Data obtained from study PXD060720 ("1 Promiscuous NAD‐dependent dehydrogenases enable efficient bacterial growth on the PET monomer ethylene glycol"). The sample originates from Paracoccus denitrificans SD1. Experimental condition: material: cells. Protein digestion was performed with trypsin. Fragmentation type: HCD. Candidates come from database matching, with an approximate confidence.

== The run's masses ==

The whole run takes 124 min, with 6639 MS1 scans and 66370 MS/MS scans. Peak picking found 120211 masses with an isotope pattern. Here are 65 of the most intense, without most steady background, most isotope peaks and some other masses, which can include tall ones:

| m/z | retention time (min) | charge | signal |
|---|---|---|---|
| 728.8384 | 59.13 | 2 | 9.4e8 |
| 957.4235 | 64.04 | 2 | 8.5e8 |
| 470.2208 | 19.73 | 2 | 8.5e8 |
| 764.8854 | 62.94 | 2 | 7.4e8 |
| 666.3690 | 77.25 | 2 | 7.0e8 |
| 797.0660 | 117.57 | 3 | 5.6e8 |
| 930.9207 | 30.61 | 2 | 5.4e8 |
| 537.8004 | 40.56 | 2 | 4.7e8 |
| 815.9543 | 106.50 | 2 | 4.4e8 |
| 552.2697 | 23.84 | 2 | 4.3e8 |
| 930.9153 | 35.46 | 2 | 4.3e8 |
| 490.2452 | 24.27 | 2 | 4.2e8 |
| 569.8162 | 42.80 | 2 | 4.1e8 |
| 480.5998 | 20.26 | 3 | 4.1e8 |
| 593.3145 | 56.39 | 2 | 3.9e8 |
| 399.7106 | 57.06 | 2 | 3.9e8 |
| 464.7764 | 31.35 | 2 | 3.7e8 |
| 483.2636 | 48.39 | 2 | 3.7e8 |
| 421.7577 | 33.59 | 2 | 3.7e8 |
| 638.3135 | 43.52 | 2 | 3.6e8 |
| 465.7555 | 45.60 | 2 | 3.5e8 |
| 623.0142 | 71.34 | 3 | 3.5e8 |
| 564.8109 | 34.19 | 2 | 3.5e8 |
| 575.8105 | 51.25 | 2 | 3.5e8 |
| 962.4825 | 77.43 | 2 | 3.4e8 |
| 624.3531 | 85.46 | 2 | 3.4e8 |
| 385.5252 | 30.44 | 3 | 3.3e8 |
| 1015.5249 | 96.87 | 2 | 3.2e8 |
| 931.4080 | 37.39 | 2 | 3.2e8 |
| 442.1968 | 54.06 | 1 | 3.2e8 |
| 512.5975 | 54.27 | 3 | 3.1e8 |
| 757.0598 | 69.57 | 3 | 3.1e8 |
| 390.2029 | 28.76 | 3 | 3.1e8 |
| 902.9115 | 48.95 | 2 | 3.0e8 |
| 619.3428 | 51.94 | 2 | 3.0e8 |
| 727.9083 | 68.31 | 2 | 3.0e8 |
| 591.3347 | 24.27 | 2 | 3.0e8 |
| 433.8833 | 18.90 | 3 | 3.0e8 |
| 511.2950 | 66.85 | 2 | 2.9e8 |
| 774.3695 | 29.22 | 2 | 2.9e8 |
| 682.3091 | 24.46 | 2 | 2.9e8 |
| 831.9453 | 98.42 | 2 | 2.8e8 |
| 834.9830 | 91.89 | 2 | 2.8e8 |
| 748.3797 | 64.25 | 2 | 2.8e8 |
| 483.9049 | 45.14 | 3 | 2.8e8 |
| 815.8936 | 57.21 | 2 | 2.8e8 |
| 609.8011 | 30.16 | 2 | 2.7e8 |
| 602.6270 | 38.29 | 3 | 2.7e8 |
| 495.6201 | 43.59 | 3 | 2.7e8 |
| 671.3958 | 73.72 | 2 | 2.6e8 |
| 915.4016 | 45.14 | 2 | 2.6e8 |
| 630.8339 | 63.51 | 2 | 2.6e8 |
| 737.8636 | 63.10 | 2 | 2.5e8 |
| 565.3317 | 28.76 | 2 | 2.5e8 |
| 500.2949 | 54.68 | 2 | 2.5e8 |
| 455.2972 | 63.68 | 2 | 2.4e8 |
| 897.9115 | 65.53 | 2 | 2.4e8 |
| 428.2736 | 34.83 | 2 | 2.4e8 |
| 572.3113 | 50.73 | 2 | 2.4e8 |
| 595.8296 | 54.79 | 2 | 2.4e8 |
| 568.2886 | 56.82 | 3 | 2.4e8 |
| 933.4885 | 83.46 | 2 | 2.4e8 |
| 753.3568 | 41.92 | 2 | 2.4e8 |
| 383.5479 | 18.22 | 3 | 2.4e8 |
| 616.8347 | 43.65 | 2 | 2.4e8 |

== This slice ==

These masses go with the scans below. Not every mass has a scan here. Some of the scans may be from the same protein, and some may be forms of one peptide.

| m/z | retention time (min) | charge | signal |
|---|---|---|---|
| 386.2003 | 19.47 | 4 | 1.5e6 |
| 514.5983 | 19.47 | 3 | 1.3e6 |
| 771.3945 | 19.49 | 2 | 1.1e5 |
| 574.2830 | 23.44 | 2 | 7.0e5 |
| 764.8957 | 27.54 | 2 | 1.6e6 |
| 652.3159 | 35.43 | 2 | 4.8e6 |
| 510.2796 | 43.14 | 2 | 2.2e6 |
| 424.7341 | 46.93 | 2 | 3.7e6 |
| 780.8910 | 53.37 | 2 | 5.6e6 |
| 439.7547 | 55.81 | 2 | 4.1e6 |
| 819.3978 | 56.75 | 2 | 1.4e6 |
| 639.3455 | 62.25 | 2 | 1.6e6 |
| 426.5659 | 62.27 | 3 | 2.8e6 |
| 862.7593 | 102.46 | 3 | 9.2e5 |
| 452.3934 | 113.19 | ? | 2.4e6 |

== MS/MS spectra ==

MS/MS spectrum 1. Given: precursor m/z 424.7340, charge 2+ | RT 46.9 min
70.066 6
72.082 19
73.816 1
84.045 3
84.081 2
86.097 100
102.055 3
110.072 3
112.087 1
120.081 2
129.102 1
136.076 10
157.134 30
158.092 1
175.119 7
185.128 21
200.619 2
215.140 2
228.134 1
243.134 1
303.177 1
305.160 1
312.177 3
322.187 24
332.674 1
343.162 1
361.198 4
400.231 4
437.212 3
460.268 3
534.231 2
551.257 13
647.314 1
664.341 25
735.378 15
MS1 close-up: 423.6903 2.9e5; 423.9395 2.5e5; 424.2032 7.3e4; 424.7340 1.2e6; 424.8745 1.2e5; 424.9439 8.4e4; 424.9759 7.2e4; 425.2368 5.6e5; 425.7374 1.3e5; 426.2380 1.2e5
Hits:
#1 LALNDFR	very strong
Protein: RNA polymerase sigma factor (Pden_2820, A1B5W0)
Fragment matches:
| m/z | ion |
|---|---|
| 175.119 | y1 |
| 322.187 | y2 |
| 437.212 | y3 |
| 551.257 | y4 |
| 664.341 | y5 |
| 332.674 | y5^2 |
| 735.378 | y6 |
| 185.128 | b2 |
| 158.092 | y1-NH3 |
| 305.160 | y2-NH3 |
| 534.231 | y4-NH3 |
| 647.314 | y5-NH3 |
| 157.134 | a2 |
| 228.134 | int(LN) |
| 343.162 | int(LND) |
| 86.097 | imm L/I |
| 112.087 | imm R-NH3 |
| 120.081 | imm F |

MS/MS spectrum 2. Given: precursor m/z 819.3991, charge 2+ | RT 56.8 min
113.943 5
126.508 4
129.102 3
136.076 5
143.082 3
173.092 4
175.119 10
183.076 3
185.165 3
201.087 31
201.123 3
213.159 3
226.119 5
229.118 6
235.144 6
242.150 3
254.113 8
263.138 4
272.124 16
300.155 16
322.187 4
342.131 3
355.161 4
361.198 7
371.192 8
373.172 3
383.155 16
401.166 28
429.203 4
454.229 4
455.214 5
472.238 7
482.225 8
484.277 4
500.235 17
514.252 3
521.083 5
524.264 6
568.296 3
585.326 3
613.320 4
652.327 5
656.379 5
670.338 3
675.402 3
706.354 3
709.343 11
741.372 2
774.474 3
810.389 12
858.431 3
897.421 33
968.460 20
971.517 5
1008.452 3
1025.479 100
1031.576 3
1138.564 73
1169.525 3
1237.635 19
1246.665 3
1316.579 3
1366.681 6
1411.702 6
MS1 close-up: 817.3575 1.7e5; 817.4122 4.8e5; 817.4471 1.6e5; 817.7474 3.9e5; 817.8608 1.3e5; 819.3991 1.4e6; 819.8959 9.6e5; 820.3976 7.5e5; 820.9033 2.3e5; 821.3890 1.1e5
Hits:
#1 EAAEVLGASTGQYWR	very strong
Protein: Binding-protein-dependent transport systems inner membrane component (Pden_0830, A1B098)
Fragment matches:
| m/z | ion |
|---|---|
| 175.119 | y1 |
| 361.198 | y2 |
| 524.264 | y3 |
| 652.327 | y4 |
| 709.343 | y5 |
| 810.389 | y6 |
| 897.421 | y7 |
| 968.460 | y8 |
| 1025.479 | y9 |
| 1138.564 | y10 |
| 1237.635 | y11 |
| 1366.681 | y12 |
| 201.087 | b2 |
| 272.124 | b3 |
| 401.166 | b4 |
| 500.235 | b5 |
| 613.320 | b6 |
| 670.338 | b7 |
| 741.372 | b8 |
| 1008.452 | y9-NH3 |
| 183.076 | b2-H2O |
| 254.113 | b3-H2O |
| 383.155 | b4-H2O |
| 482.225 | b5-H2O |
| 173.092 | a2 |
| 373.172 | a4 |
| 472.238 | a5 |
| 585.326 | a6 |
| 143.082 | int(AA) |
| 185.165 | int(VL-CO) |
| 201.123 | int(EV-CO) |
| 213.159 | int(VL) |
| 229.118 | int(EV) |
| 242.150 | int(LGA) |
| 300.155 | int(AEV) |
| 371.192 | int(AAEV) |
| 136.076 | imm Y |

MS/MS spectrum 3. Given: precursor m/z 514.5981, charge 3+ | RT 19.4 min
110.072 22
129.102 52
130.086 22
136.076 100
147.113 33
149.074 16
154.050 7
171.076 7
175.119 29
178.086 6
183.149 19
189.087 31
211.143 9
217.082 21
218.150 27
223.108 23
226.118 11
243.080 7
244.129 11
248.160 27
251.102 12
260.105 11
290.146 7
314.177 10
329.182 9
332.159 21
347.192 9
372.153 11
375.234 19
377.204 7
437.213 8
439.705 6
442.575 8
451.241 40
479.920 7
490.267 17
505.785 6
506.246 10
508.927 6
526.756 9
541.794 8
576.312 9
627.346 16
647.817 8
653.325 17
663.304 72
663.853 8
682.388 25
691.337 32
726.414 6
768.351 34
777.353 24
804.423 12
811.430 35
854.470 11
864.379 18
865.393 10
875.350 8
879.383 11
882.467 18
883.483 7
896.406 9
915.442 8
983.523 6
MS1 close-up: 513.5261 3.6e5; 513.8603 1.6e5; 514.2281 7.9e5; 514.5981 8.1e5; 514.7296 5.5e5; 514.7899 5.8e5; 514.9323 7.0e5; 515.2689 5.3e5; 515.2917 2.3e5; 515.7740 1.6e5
Hits:
#1 SEDKVEQVHLETK	very strong
Protein: Elongation factor P (efp, A1B5N3)
Fragment matches:
| m/z | ion |
|---|---|
| 147.113 | y1 |
| 248.160 | y2 |
| 377.204 | y3 |
| 627.346 | y5 |
| 314.177 | y5^2 |
| 726.414 | y6 |
| 854.470 | y7 |
| 983.523 | y8 |
| 541.794 | y9^2 |
| 442.575 | y11^3 |
| 217.082 | b2 |
| 915.442 | b8 |
| 526.756 | b9^2 |
| 647.817 | b11^2 |
| 129.102 | y1-H2O |
| 130.086 | y1-NH3 |
| 189.087 | a2 |
| 508.927 | precursor-NH3^3 |
| 110.072 | imm H |
Likely also present: GAPIDTSNVR, 2+, precursor 515.27. Ions: y1 175.119, b3 226.118, y5 576.312, y6 691.337, y7 804.423

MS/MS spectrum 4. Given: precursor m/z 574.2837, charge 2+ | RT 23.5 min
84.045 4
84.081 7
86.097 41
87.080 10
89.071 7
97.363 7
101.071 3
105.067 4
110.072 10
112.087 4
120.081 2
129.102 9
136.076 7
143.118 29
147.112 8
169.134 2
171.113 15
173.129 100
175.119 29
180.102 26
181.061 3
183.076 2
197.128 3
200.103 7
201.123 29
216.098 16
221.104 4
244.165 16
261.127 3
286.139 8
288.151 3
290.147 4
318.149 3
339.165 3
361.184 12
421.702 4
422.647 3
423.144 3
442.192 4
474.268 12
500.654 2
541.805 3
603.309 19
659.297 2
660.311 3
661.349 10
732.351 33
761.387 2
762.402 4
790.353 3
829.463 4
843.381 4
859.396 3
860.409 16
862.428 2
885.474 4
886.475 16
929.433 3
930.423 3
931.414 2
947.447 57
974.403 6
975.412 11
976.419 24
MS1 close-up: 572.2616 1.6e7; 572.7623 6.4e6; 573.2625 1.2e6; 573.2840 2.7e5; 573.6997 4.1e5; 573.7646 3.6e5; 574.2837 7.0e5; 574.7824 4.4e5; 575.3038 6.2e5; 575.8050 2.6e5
Hits:
#1 SLSQEELADR	very strong
Protein: Transcriptional regulator, XRE family (Pden_0130, A1AYA3)
Fragment matches:
| m/z | ion |
|---|---|
| 175.119 | y1 |
| 290.147 | y2 |
| 361.184 | y3 |
| 474.268 | y4 |
| 603.309 | y5 |
| 732.351 | y6 |
| 860.409 | y7 |
| 947.447 | y8 |
| 201.123 | b2 |
| 288.151 | b3 |
| 843.381 | y7-NH3 |
| 421.702 | y7-H2O^2 |
| 929.433 | y8-H2O |
| 930.423 | y8-NH3 |
| 173.129 | a2 |
| 216.098 | int(SQ) |
| 84.045 | imm E-H2O |
| 86.097 | imm L/I |
| 101.071 | imm Q |
| 112.087 | imm R-NH3 |

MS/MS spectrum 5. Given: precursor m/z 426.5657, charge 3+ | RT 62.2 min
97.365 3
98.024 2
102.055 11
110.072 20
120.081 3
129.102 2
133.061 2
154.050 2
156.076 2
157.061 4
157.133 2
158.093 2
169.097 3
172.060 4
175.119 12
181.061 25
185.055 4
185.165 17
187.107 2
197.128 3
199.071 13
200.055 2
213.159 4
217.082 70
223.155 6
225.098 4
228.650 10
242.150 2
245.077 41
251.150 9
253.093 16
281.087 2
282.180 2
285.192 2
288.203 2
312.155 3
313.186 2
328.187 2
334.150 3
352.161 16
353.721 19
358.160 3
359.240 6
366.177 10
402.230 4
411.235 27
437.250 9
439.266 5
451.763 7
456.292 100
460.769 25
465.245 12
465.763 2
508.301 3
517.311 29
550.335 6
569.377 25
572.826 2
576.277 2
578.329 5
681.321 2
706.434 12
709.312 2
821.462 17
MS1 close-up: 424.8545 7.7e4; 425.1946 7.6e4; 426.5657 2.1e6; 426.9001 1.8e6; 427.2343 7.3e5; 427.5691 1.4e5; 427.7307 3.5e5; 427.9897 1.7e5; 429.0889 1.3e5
Hits:
#1 DELVDHLPALR	very strong
Protein: RNA polymerase sigma factor (Pden_2820, A1B5W0)
Fragment matches:
| m/z | ion |
|---|---|
| 175.119 | y1 |
| 288.203 | y2 |
| 359.240 | y3 |
| 456.292 | y4 |
| 228.650 | y4^2 |
| 569.377 | y5 |
| 285.192 | y5^2 |
| 706.434 | y6 |
| 353.721 | y6^2 |
| 821.462 | y7 |
| 411.235 | y7^2 |
| 460.769 | y8^2 |
| 517.311 | y9^2 |
| 245.077 | b2 |
| 358.160 | b3 |
| 709.312 | b6 |
| 158.093 | y1-NH3 |
| 439.266 | y4-NH3 |
| 402.230 | y7-H2O^2 |
| 451.763 | y8-H2O^2 |
| 508.301 | y9-H2O^2 |
| 572.826 | y10-H2O^2 |
| 217.082 | a2 |
| 681.321 | a6 |
| 169.097 | int(PA) |
| 185.165 | int(LV-CO) |
| 213.159 | int(LV) |
| 223.155 | int(HL-CO) |
| 225.098 | int(DH-CO) |
| 251.150 | int(HL) |
| 253.093 | int(DH) |
| 282.180 | int(LPA) |
| 328.187 | int(LVD) |
| 352.161 | int(VDH) |
| 366.177 | int(DHL) |
| 465.245 | int(LVDH) |
| 102.055 | imm E |
| 110.072 | imm H |

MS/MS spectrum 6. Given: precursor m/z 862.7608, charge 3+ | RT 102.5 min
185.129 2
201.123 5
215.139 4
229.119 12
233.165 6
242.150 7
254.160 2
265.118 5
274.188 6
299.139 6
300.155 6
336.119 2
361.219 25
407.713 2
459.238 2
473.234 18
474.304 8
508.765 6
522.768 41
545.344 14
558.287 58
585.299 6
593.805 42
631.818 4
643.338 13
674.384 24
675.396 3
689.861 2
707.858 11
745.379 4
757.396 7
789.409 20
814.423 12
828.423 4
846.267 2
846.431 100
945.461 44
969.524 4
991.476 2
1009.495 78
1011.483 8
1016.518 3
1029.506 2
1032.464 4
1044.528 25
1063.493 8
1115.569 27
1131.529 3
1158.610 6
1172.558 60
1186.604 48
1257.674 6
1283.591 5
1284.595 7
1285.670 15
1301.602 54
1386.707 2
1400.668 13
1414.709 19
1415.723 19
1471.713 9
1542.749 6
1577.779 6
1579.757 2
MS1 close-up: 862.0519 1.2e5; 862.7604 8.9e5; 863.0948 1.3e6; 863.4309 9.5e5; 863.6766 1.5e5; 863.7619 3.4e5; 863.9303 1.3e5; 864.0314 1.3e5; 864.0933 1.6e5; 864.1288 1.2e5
Hits:
#1 RPFLQDGMVAAVEYYGDEALSVR	very strong
Protein: Elongation factor P (efp, A1B5N3)
Fragment matches:
| m/z | ion |
|---|---|
| 274.188 | y2 |
| 361.219 | y3 |
| 474.304 | y4 |
| 545.344 | y5 |
| 674.384 | y6 |
| 789.409 | y7 |
| 846.431 | y8 |
| 1009.495 | y9 |
| 1172.558 | y10 |
| 1301.602 | y11 |
| 1400.668 | y12 |
| 1471.713 | y13 |
| 1542.749 | y14 |
| 254.160 | b2 |
| 757.396 | b6 |
| 814.423 | b7 |
| 407.713 | b7^2 |
| 945.461 | b8 |
| 473.234 | b8^2 |
| 1044.528 | b9 |
| 522.768 | b9^2 |
| 1115.569 | b10 |
| 558.287 | b10^2 |
| 1186.604 | b11 |
| 593.805 | b11^2 |
| 1285.670 | b12 |
| 643.338 | b12^2 |
| 1414.709 | b13 |
| 707.858 | b13^2 |
| 1577.779 | b14 |
| 828.423 | y8-H2O |
| 991.476 | y9-H2O |
| 1283.591 | y11-H2O |
| 1158.610 | a11 |
| 1257.674 | a12 |
| 185.129 | int(AL) |
| 201.123 | int(LS) |
| 229.119 | int(VE) |
| 242.150 | int(LQ) |
| 300.155 | int(AVE) |
| 336.119 | int(YGD) |
| 1284.595 | y11-H2O 13C |
| 1415.723 | b13 13C |

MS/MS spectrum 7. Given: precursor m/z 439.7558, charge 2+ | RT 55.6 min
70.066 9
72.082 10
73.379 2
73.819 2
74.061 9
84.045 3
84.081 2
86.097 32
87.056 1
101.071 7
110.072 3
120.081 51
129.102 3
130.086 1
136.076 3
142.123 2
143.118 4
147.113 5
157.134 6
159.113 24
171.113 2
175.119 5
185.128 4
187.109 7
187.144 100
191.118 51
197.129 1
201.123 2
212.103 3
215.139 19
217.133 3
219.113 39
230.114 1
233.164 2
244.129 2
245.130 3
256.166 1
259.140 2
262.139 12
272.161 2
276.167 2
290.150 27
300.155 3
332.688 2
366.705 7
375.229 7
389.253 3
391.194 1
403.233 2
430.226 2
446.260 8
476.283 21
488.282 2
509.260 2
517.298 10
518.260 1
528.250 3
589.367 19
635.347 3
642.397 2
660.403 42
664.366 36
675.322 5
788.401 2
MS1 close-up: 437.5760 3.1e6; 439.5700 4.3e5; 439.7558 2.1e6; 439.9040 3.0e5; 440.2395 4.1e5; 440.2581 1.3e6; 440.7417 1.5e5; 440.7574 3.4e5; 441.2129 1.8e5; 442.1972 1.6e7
Hits:
#1 AFALSLTR	strong
Protein: RNA polymerase sigma factor (Pden_2820, A1B5W0)
Fragment matches:
| m/z | ion |
|---|---|
| 175.119 | y1 |
| 276.167 | y2 |
| 389.253 | y3 |
| 476.283 | y4 |
| 589.367 | y5 |
| 660.403 | y6 |
| 219.113 | b2 |
| 290.150 | b3 |
| 403.233 | b4 |
| 259.140 | y2-NH3 |
| 642.397 | y6-H2O |
| 191.118 | a2 |
| 157.134 | int(AL-CO) |
| 185.128 | int(AL) |
| 187.144 | int(LT-CO) |
| 197.129 | int(LT-H2O) |
| 201.123 | int(LS) |
| 215.139 | int(LT) |
| 272.161 | int(ALS) |
| 74.061 | imm T |
| 86.097 | imm L/I |
| 120.081 | imm F |

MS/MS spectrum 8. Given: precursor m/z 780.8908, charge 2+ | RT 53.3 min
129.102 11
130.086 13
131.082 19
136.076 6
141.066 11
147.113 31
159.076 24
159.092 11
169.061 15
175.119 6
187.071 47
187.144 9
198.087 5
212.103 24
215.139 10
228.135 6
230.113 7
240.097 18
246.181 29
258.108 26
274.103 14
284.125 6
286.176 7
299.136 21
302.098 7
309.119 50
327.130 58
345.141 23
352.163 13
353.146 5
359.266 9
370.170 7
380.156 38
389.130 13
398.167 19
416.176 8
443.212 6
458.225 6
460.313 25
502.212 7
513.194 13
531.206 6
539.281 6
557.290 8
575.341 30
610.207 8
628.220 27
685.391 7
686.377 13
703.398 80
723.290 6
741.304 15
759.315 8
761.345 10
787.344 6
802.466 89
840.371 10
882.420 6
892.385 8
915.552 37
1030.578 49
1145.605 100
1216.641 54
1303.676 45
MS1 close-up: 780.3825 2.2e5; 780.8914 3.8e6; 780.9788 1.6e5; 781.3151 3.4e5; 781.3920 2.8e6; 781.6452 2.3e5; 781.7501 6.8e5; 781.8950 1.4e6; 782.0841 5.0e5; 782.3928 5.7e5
Hits:
#1 EGASADDLVQDTIVK	very strong
Protein: RNA polymerase sigma factor (Pden_2820, A1B5W0)
Fragment matches:
| m/z | ion |
|---|---|
| 147.113 | y1 |
| 246.181 | y2 |
| 359.266 | y3 |
| 460.313 | y4 |
| 575.341 | y5 |
| 703.398 | y6 |
| 802.466 | y7 |
| 915.552 | y8 |
| 1030.578 | y9 |
| 1145.605 | y10 |
| 1216.641 | y11 |
| 1303.676 | y12 |
| 187.071 | b2 |
| 258.108 | b3 |
| 345.141 | b4 |
| 416.176 | b5 |
| 531.206 | b6 |
| 759.315 | b8 |
| 129.102 | y1-H2O |
| 130.086 | y1-NH3 |
| 685.391 | y6-H2O |
| 686.377 | y6-NH3 |
| 169.061 | b2-H2O |
| 240.097 | b3-H2O |
| 327.130 | b4-H2O |
| 398.167 | b5-H2O |
| 513.194 | b6-H2O |
| 628.220 | b7-H2O |
| 741.304 | b8-H2O |
| 840.371 | b9-H2O |
| 159.076 | a2 |
| 230.113 | a3 |
| 187.144 | int(TI-CO) |
| 215.139 | int(TI) |
| 228.135 | int(VQ) |
| 274.103 | int(SAD) |
| 302.098 | int(ADD) |
| 389.130 | int(SADD) |
| 443.212 | int(DDLV) |
| 458.225 | int(QDTI) |

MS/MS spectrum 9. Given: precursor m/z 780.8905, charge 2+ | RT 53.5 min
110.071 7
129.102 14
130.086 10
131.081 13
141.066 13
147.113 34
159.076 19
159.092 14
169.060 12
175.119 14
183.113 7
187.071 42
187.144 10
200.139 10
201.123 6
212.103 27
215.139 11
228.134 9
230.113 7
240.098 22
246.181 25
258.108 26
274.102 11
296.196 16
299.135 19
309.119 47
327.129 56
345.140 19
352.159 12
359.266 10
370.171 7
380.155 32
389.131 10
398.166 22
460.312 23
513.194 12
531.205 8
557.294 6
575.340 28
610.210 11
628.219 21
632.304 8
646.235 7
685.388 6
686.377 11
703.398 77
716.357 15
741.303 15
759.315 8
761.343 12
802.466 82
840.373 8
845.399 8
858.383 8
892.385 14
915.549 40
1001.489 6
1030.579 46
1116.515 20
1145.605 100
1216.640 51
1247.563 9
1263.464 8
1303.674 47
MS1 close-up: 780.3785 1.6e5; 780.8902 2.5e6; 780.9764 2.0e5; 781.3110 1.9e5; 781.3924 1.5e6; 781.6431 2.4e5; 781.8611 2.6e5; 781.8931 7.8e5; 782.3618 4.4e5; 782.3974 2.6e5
Same precursor as scan 8 and at about the same time. Shared peaks include that scan's y5, y6, y7, y8, y9, y10, y11 and y12.
Hits:
#1 EGASADDLVQDTIVK	very strong
Protein: RNA polymerase sigma factor (Pden_2820, A1B5W0)
Fragment matches:
| m/z | ion |
|---|---|
| 147.113 | y1 |
| 246.181 | y2 |
| 359.266 | y3 |
| 460.312 | y4 |
| 575.340 | y5 |
| 703.398 | y6 |
| 802.466 | y7 |
| 915.549 | y8 |
| 1030.579 | y9 |
| 1145.605 | y10 |
| 1216.640 | y11 |
| 1303.674 | y12 |
| 187.071 | b2 |
| 258.108 | b3 |
| 345.140 | b4 |
| 531.205 | b6 |
| 646.235 | b7 |
| 759.315 | b8 |
| 858.383 | b9 |
| 129.102 | y1-H2O |
| 130.086 | y1-NH3 |
| 685.388 | y6-H2O |
| 686.377 | y6-NH3 |
| 169.060 | b2-H2O |
| 240.098 | b3-H2O |
| 327.129 | b4-H2O |
| 398.166 | b5-H2O |
| 513.194 | b6-H2O |
| 628.219 | b7-H2O |
| 741.303 | b8-H2O |
| 840.373 | b9-H2O |
| 159.076 | a2 |
| 230.113 | a3 |
| 187.144 | int(TI-CO) |
| 200.139 | int(VQ-CO) |
| 215.139 | int(TI) |
| 228.134 | int(VQ) |
| 274.102 | int(SAD) |
| 389.131 | int(SADD) |

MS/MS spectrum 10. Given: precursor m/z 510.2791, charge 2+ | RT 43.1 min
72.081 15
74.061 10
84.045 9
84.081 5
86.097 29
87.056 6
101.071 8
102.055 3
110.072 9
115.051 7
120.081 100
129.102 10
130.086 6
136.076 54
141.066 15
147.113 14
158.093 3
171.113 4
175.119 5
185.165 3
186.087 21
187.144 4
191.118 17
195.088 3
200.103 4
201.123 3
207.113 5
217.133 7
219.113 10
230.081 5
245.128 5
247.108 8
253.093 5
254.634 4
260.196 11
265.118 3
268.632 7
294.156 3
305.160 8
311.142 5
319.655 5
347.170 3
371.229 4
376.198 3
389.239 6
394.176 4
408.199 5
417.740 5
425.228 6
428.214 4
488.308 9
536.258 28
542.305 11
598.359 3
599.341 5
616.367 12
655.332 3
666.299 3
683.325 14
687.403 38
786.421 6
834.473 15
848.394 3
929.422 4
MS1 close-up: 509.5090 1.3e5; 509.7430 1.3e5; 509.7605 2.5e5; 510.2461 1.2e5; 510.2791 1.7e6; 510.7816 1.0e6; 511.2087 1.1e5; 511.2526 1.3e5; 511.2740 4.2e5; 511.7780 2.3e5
Hits:
#1 GGAFAQVELK	very strong
Protein: Elongation factor P (efp, A1B5N3)
Fragment matches:
| m/z | ion |
|---|---|
| 147.113 | y1 |
| 260.196 | y2 |
| 389.239 | y3 |
| 488.308 | y4 |
| 616.367 | y5 |
| 687.403 | y6 |
| 834.473 | y7 |
| 417.740 | y7^2 |
| 115.051 | b2 |
| 186.087 | b3 |
| 129.102 | y1-H2O |
| 130.086 | y1-NH3 |
| 371.229 | y3-H2O |
| 598.359 | y5-H2O |
| 599.341 | y5-NH3 |
| 87.056 | a2 |
| 158.093 | a3 |
| 191.118 | int(AF-CO) |
| 200.103 | int(AQ) |
| 219.113 | int(AF) |
| 347.170 | int(FAQ) |
| 428.214 | int(AQVE) |
| 72.081 | imm V |
| 84.045 | imm E-H2O |
| 84.081 | imm K-NH3 |
| 86.097 | imm L/I |
| 101.071 | imm Q |
| 102.055 | imm E |
| 120.081 | imm F |

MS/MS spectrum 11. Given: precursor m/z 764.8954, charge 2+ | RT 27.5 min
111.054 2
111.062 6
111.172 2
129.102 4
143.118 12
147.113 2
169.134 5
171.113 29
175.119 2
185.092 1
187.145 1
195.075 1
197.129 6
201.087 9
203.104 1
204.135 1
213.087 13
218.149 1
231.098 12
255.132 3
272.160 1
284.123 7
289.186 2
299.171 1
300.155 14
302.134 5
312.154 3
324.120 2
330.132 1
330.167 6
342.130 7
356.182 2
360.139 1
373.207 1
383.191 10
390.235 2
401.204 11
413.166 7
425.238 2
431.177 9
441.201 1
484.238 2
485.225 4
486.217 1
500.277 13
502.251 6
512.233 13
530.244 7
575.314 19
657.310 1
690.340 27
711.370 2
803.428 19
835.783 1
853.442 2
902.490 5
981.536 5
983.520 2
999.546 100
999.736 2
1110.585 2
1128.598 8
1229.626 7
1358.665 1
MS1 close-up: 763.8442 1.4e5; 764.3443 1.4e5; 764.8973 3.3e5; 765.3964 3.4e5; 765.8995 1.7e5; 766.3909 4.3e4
Hits:
#1 VAETEPVLN[Deamidated]GQTAAK	very strong
Protein: Elongation factor P (efp, A1B5N3)
Fragment matches:
| m/z | ion |
|---|---|
| 147.113 | y1 |
| 218.149 | y2 |
| 289.186 | y3 |
| 390.235 | y4 |
| 575.314 | y6 |
| 690.340 | y7 |
| 803.428 | y8 |
| 902.490 | y9 |
| 999.546 | y10 |
| 500.277 | y10^2 |
| 1128.598 | y11 |
| 1229.626 | y12 |
| 171.113 | b2 |
| 300.155 | b3 |
| 401.204 | b4 |
| 530.244 | b5 |
| 129.102 | y1-H2O |
| 373.207 | y4-NH3 |
| 981.536 | y10-H2O |
| 1110.585 | y11-H2O |
| 383.191 | b4-H2O |
| 512.233 | b5-H2O |
| 143.118 | a2 |
| 272.160 | a3 |
| 502.251 | a5 |
| 169.134 | int(PV-CO) |
| 197.129 | int(PV) |
| 201.087 | int(AE) |
| 203.104 | int(ET-CO) |
| 213.087 | int(ET-H2O) |
| 231.098 | int(ET) |
| 284.123 | int(AET-H2O) |
| 302.134 | int(AET) |
| 342.130 | int(ETE-H2O) |
| 360.139 | int(ETE) |
| 425.238 | int(PVLN[Deamidated]) |
| 431.177 | int(AETE) |

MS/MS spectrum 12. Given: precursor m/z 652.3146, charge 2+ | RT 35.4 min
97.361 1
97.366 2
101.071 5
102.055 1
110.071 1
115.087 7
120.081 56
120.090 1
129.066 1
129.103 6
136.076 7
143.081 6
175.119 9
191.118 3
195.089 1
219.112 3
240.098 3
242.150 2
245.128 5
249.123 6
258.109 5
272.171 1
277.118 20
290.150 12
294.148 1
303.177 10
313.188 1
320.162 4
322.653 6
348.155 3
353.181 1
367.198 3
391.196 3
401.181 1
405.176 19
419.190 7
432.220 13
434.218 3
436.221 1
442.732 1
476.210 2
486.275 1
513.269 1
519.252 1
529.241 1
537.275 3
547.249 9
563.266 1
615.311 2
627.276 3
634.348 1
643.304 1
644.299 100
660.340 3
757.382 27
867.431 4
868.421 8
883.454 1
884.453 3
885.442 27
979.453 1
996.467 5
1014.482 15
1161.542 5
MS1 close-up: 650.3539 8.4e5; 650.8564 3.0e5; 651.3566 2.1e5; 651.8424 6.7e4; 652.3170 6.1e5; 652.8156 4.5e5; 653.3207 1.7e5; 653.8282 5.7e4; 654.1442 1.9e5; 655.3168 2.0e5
Hits:
#1 AAFEQLPDEQR	very strong
Protein: RNA polymerase sigma factor (Pden_2820, A1B5W0)
Fragment matches:
| m/z | ion |
|---|---|
| 175.119 | y1 |
| 303.177 | y2 |
| 432.220 | y3 |
| 644.299 | y5 |
| 322.653 | y5^2 |
| 885.442 | y7 |
| 1014.482 | y8 |
| 1161.542 | y9 |
| 143.081 | b2 |
| 290.150 | b3 |
| 419.190 | b4 |
| 547.249 | b5 |
| 660.340 | b6 |
| 757.382 | b7 |
| 627.276 | y5-NH3 |
| 867.431 | y7-H2O |
| 868.421 | y7-NH3 |
| 434.218 | y7-H2O^2 |
| 996.467 | y8-H2O |
| 401.181 | b4-H2O |
| 529.241 | b5-H2O |
| 115.087 | a2 |
| 391.196 | a4 |
| 519.252 | a5 |
| 191.118 | int(AF-CO) |
| 219.112 | int(AF) |
| 240.098 | int(EQ-H2O) |
| 242.150 | int(QL) |
| 249.123 | int(FE-CO) |
| 258.109 | int(EQ) |
| 277.118 | int(FE) |
| 348.155 | int(AFE) |
| 405.176 | int(FEQ) |
| 476.210 | int(AFEQ) |
| 101.071 | imm Q |
| 102.055 | imm E |
| 120.081 | imm F |

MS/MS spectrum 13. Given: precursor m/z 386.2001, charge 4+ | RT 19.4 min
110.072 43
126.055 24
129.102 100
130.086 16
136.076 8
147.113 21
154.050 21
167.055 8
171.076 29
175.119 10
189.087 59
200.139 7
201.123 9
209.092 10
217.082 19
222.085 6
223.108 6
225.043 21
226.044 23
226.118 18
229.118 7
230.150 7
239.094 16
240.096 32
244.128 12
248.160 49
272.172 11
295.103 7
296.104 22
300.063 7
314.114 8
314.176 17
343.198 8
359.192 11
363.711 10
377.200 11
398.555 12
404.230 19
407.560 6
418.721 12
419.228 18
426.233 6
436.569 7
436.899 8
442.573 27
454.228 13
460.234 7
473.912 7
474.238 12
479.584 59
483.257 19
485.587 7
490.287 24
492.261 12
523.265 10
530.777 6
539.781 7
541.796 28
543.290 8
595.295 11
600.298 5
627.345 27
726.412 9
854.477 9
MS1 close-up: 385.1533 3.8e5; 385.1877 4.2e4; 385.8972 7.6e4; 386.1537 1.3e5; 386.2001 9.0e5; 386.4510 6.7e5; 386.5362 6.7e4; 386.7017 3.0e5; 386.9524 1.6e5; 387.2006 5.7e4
The same neutral mass as scan 3, in a different charge state and at about the same time. The peaks in common include scan 3's y2, y3, y5, y5^2, y6, y7, y9^2 and y11^3.
Hits:
#1 SEDKVEQVHLETK	very strong
Protein: Elongation factor P (efp, A1B5N3)
Fragment matches:
| m/z | ion |
|---|---|
| 147.113 | y1 |
| 248.160 | y2 |
| 377.200 | y3 |
| 490.287 | y4 |
| 627.345 | y5 |
| 314.176 | y5^2 |
| 726.412 | y6 |
| 363.711 | y6^2 |
| 854.477 | y7 |
| 492.261 | y8^2 |
| 541.796 | y9^2 |
| 404.230 | y10^3 |
| 442.573 | y11^3 |
| 485.587 | y12^3 |
| 217.082 | b2 |
| 129.102 | y1-H2O |
| 130.086 | y1-NH3 |
| 230.150 | y2-H2O |
| 359.192 | y3-H2O |
| 419.228 | y7-NH3^2 |
| 483.257 | y8-H2O^2 |
| 189.087 | a2 |
| 201.123 | int(VE-CO) |
| 229.118 | int(VE) |
| 244.128 | int(DK) |
| 343.198 | int(DKV) |
| 110.072 | imm H |

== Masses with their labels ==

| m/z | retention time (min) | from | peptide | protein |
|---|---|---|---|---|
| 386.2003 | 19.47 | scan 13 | SEDKVEQVHLETK | efp |
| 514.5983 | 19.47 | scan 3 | SEDKVEQVHLETK | efp |
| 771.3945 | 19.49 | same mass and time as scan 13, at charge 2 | SEDKVEQVHLETK | efp |
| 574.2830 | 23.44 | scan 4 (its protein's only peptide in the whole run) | SLSQEELADR | Transcriptional regulator, XRE family (A1AYA3) (rests on one peptide) |
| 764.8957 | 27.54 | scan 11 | VAETEPVLN[Deamidated]GQTAAK | efp |
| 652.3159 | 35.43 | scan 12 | AAFEQLPDEQR | RNA polymerase sigma factor (A1B5W0) |
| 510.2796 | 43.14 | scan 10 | GGAFAQVELK | efp |
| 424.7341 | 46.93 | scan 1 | LALNDFR | RNA polymerase sigma factor (A1B5W0) |
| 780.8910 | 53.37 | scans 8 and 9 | EGASADDLVQDTIVK | RNA polymerase sigma factor (A1B5W0) |
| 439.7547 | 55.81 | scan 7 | AFALSLTR | RNA polymerase sigma factor (A1B5W0) |
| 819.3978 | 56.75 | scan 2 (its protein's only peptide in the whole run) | EAAEVLGASTGQYWR | Binding-protein-dependent transport systems inner membrane component (A1B098) (rests on one peptide) |
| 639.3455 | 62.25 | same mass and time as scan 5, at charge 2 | DELVDHLPALR | RNA polymerase sigma factor (A1B5W0) |
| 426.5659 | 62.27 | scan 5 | DELVDHLPALR | RNA polymerase sigma factor (A1B5W0) |
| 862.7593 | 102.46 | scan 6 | RPFLQDGMVAAVEYYGDEALSVR | efp |
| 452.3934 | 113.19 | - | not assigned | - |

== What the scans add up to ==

- Scans 1, 5, 7, 8, 9 and 12: 5 peptides of RNA polymerase sigma factor (Pden_2820, A1B5W0). These scans cover residues 20-53 and 111-128 of its 197 residues.
- Scans 3, 6, 10, 11 and 13: 4 peptides of Elongation factor P (efp, A1B5N3). These scans cover residues 35-44, 58-70, 104-126 and 135-149 of its 187 residues.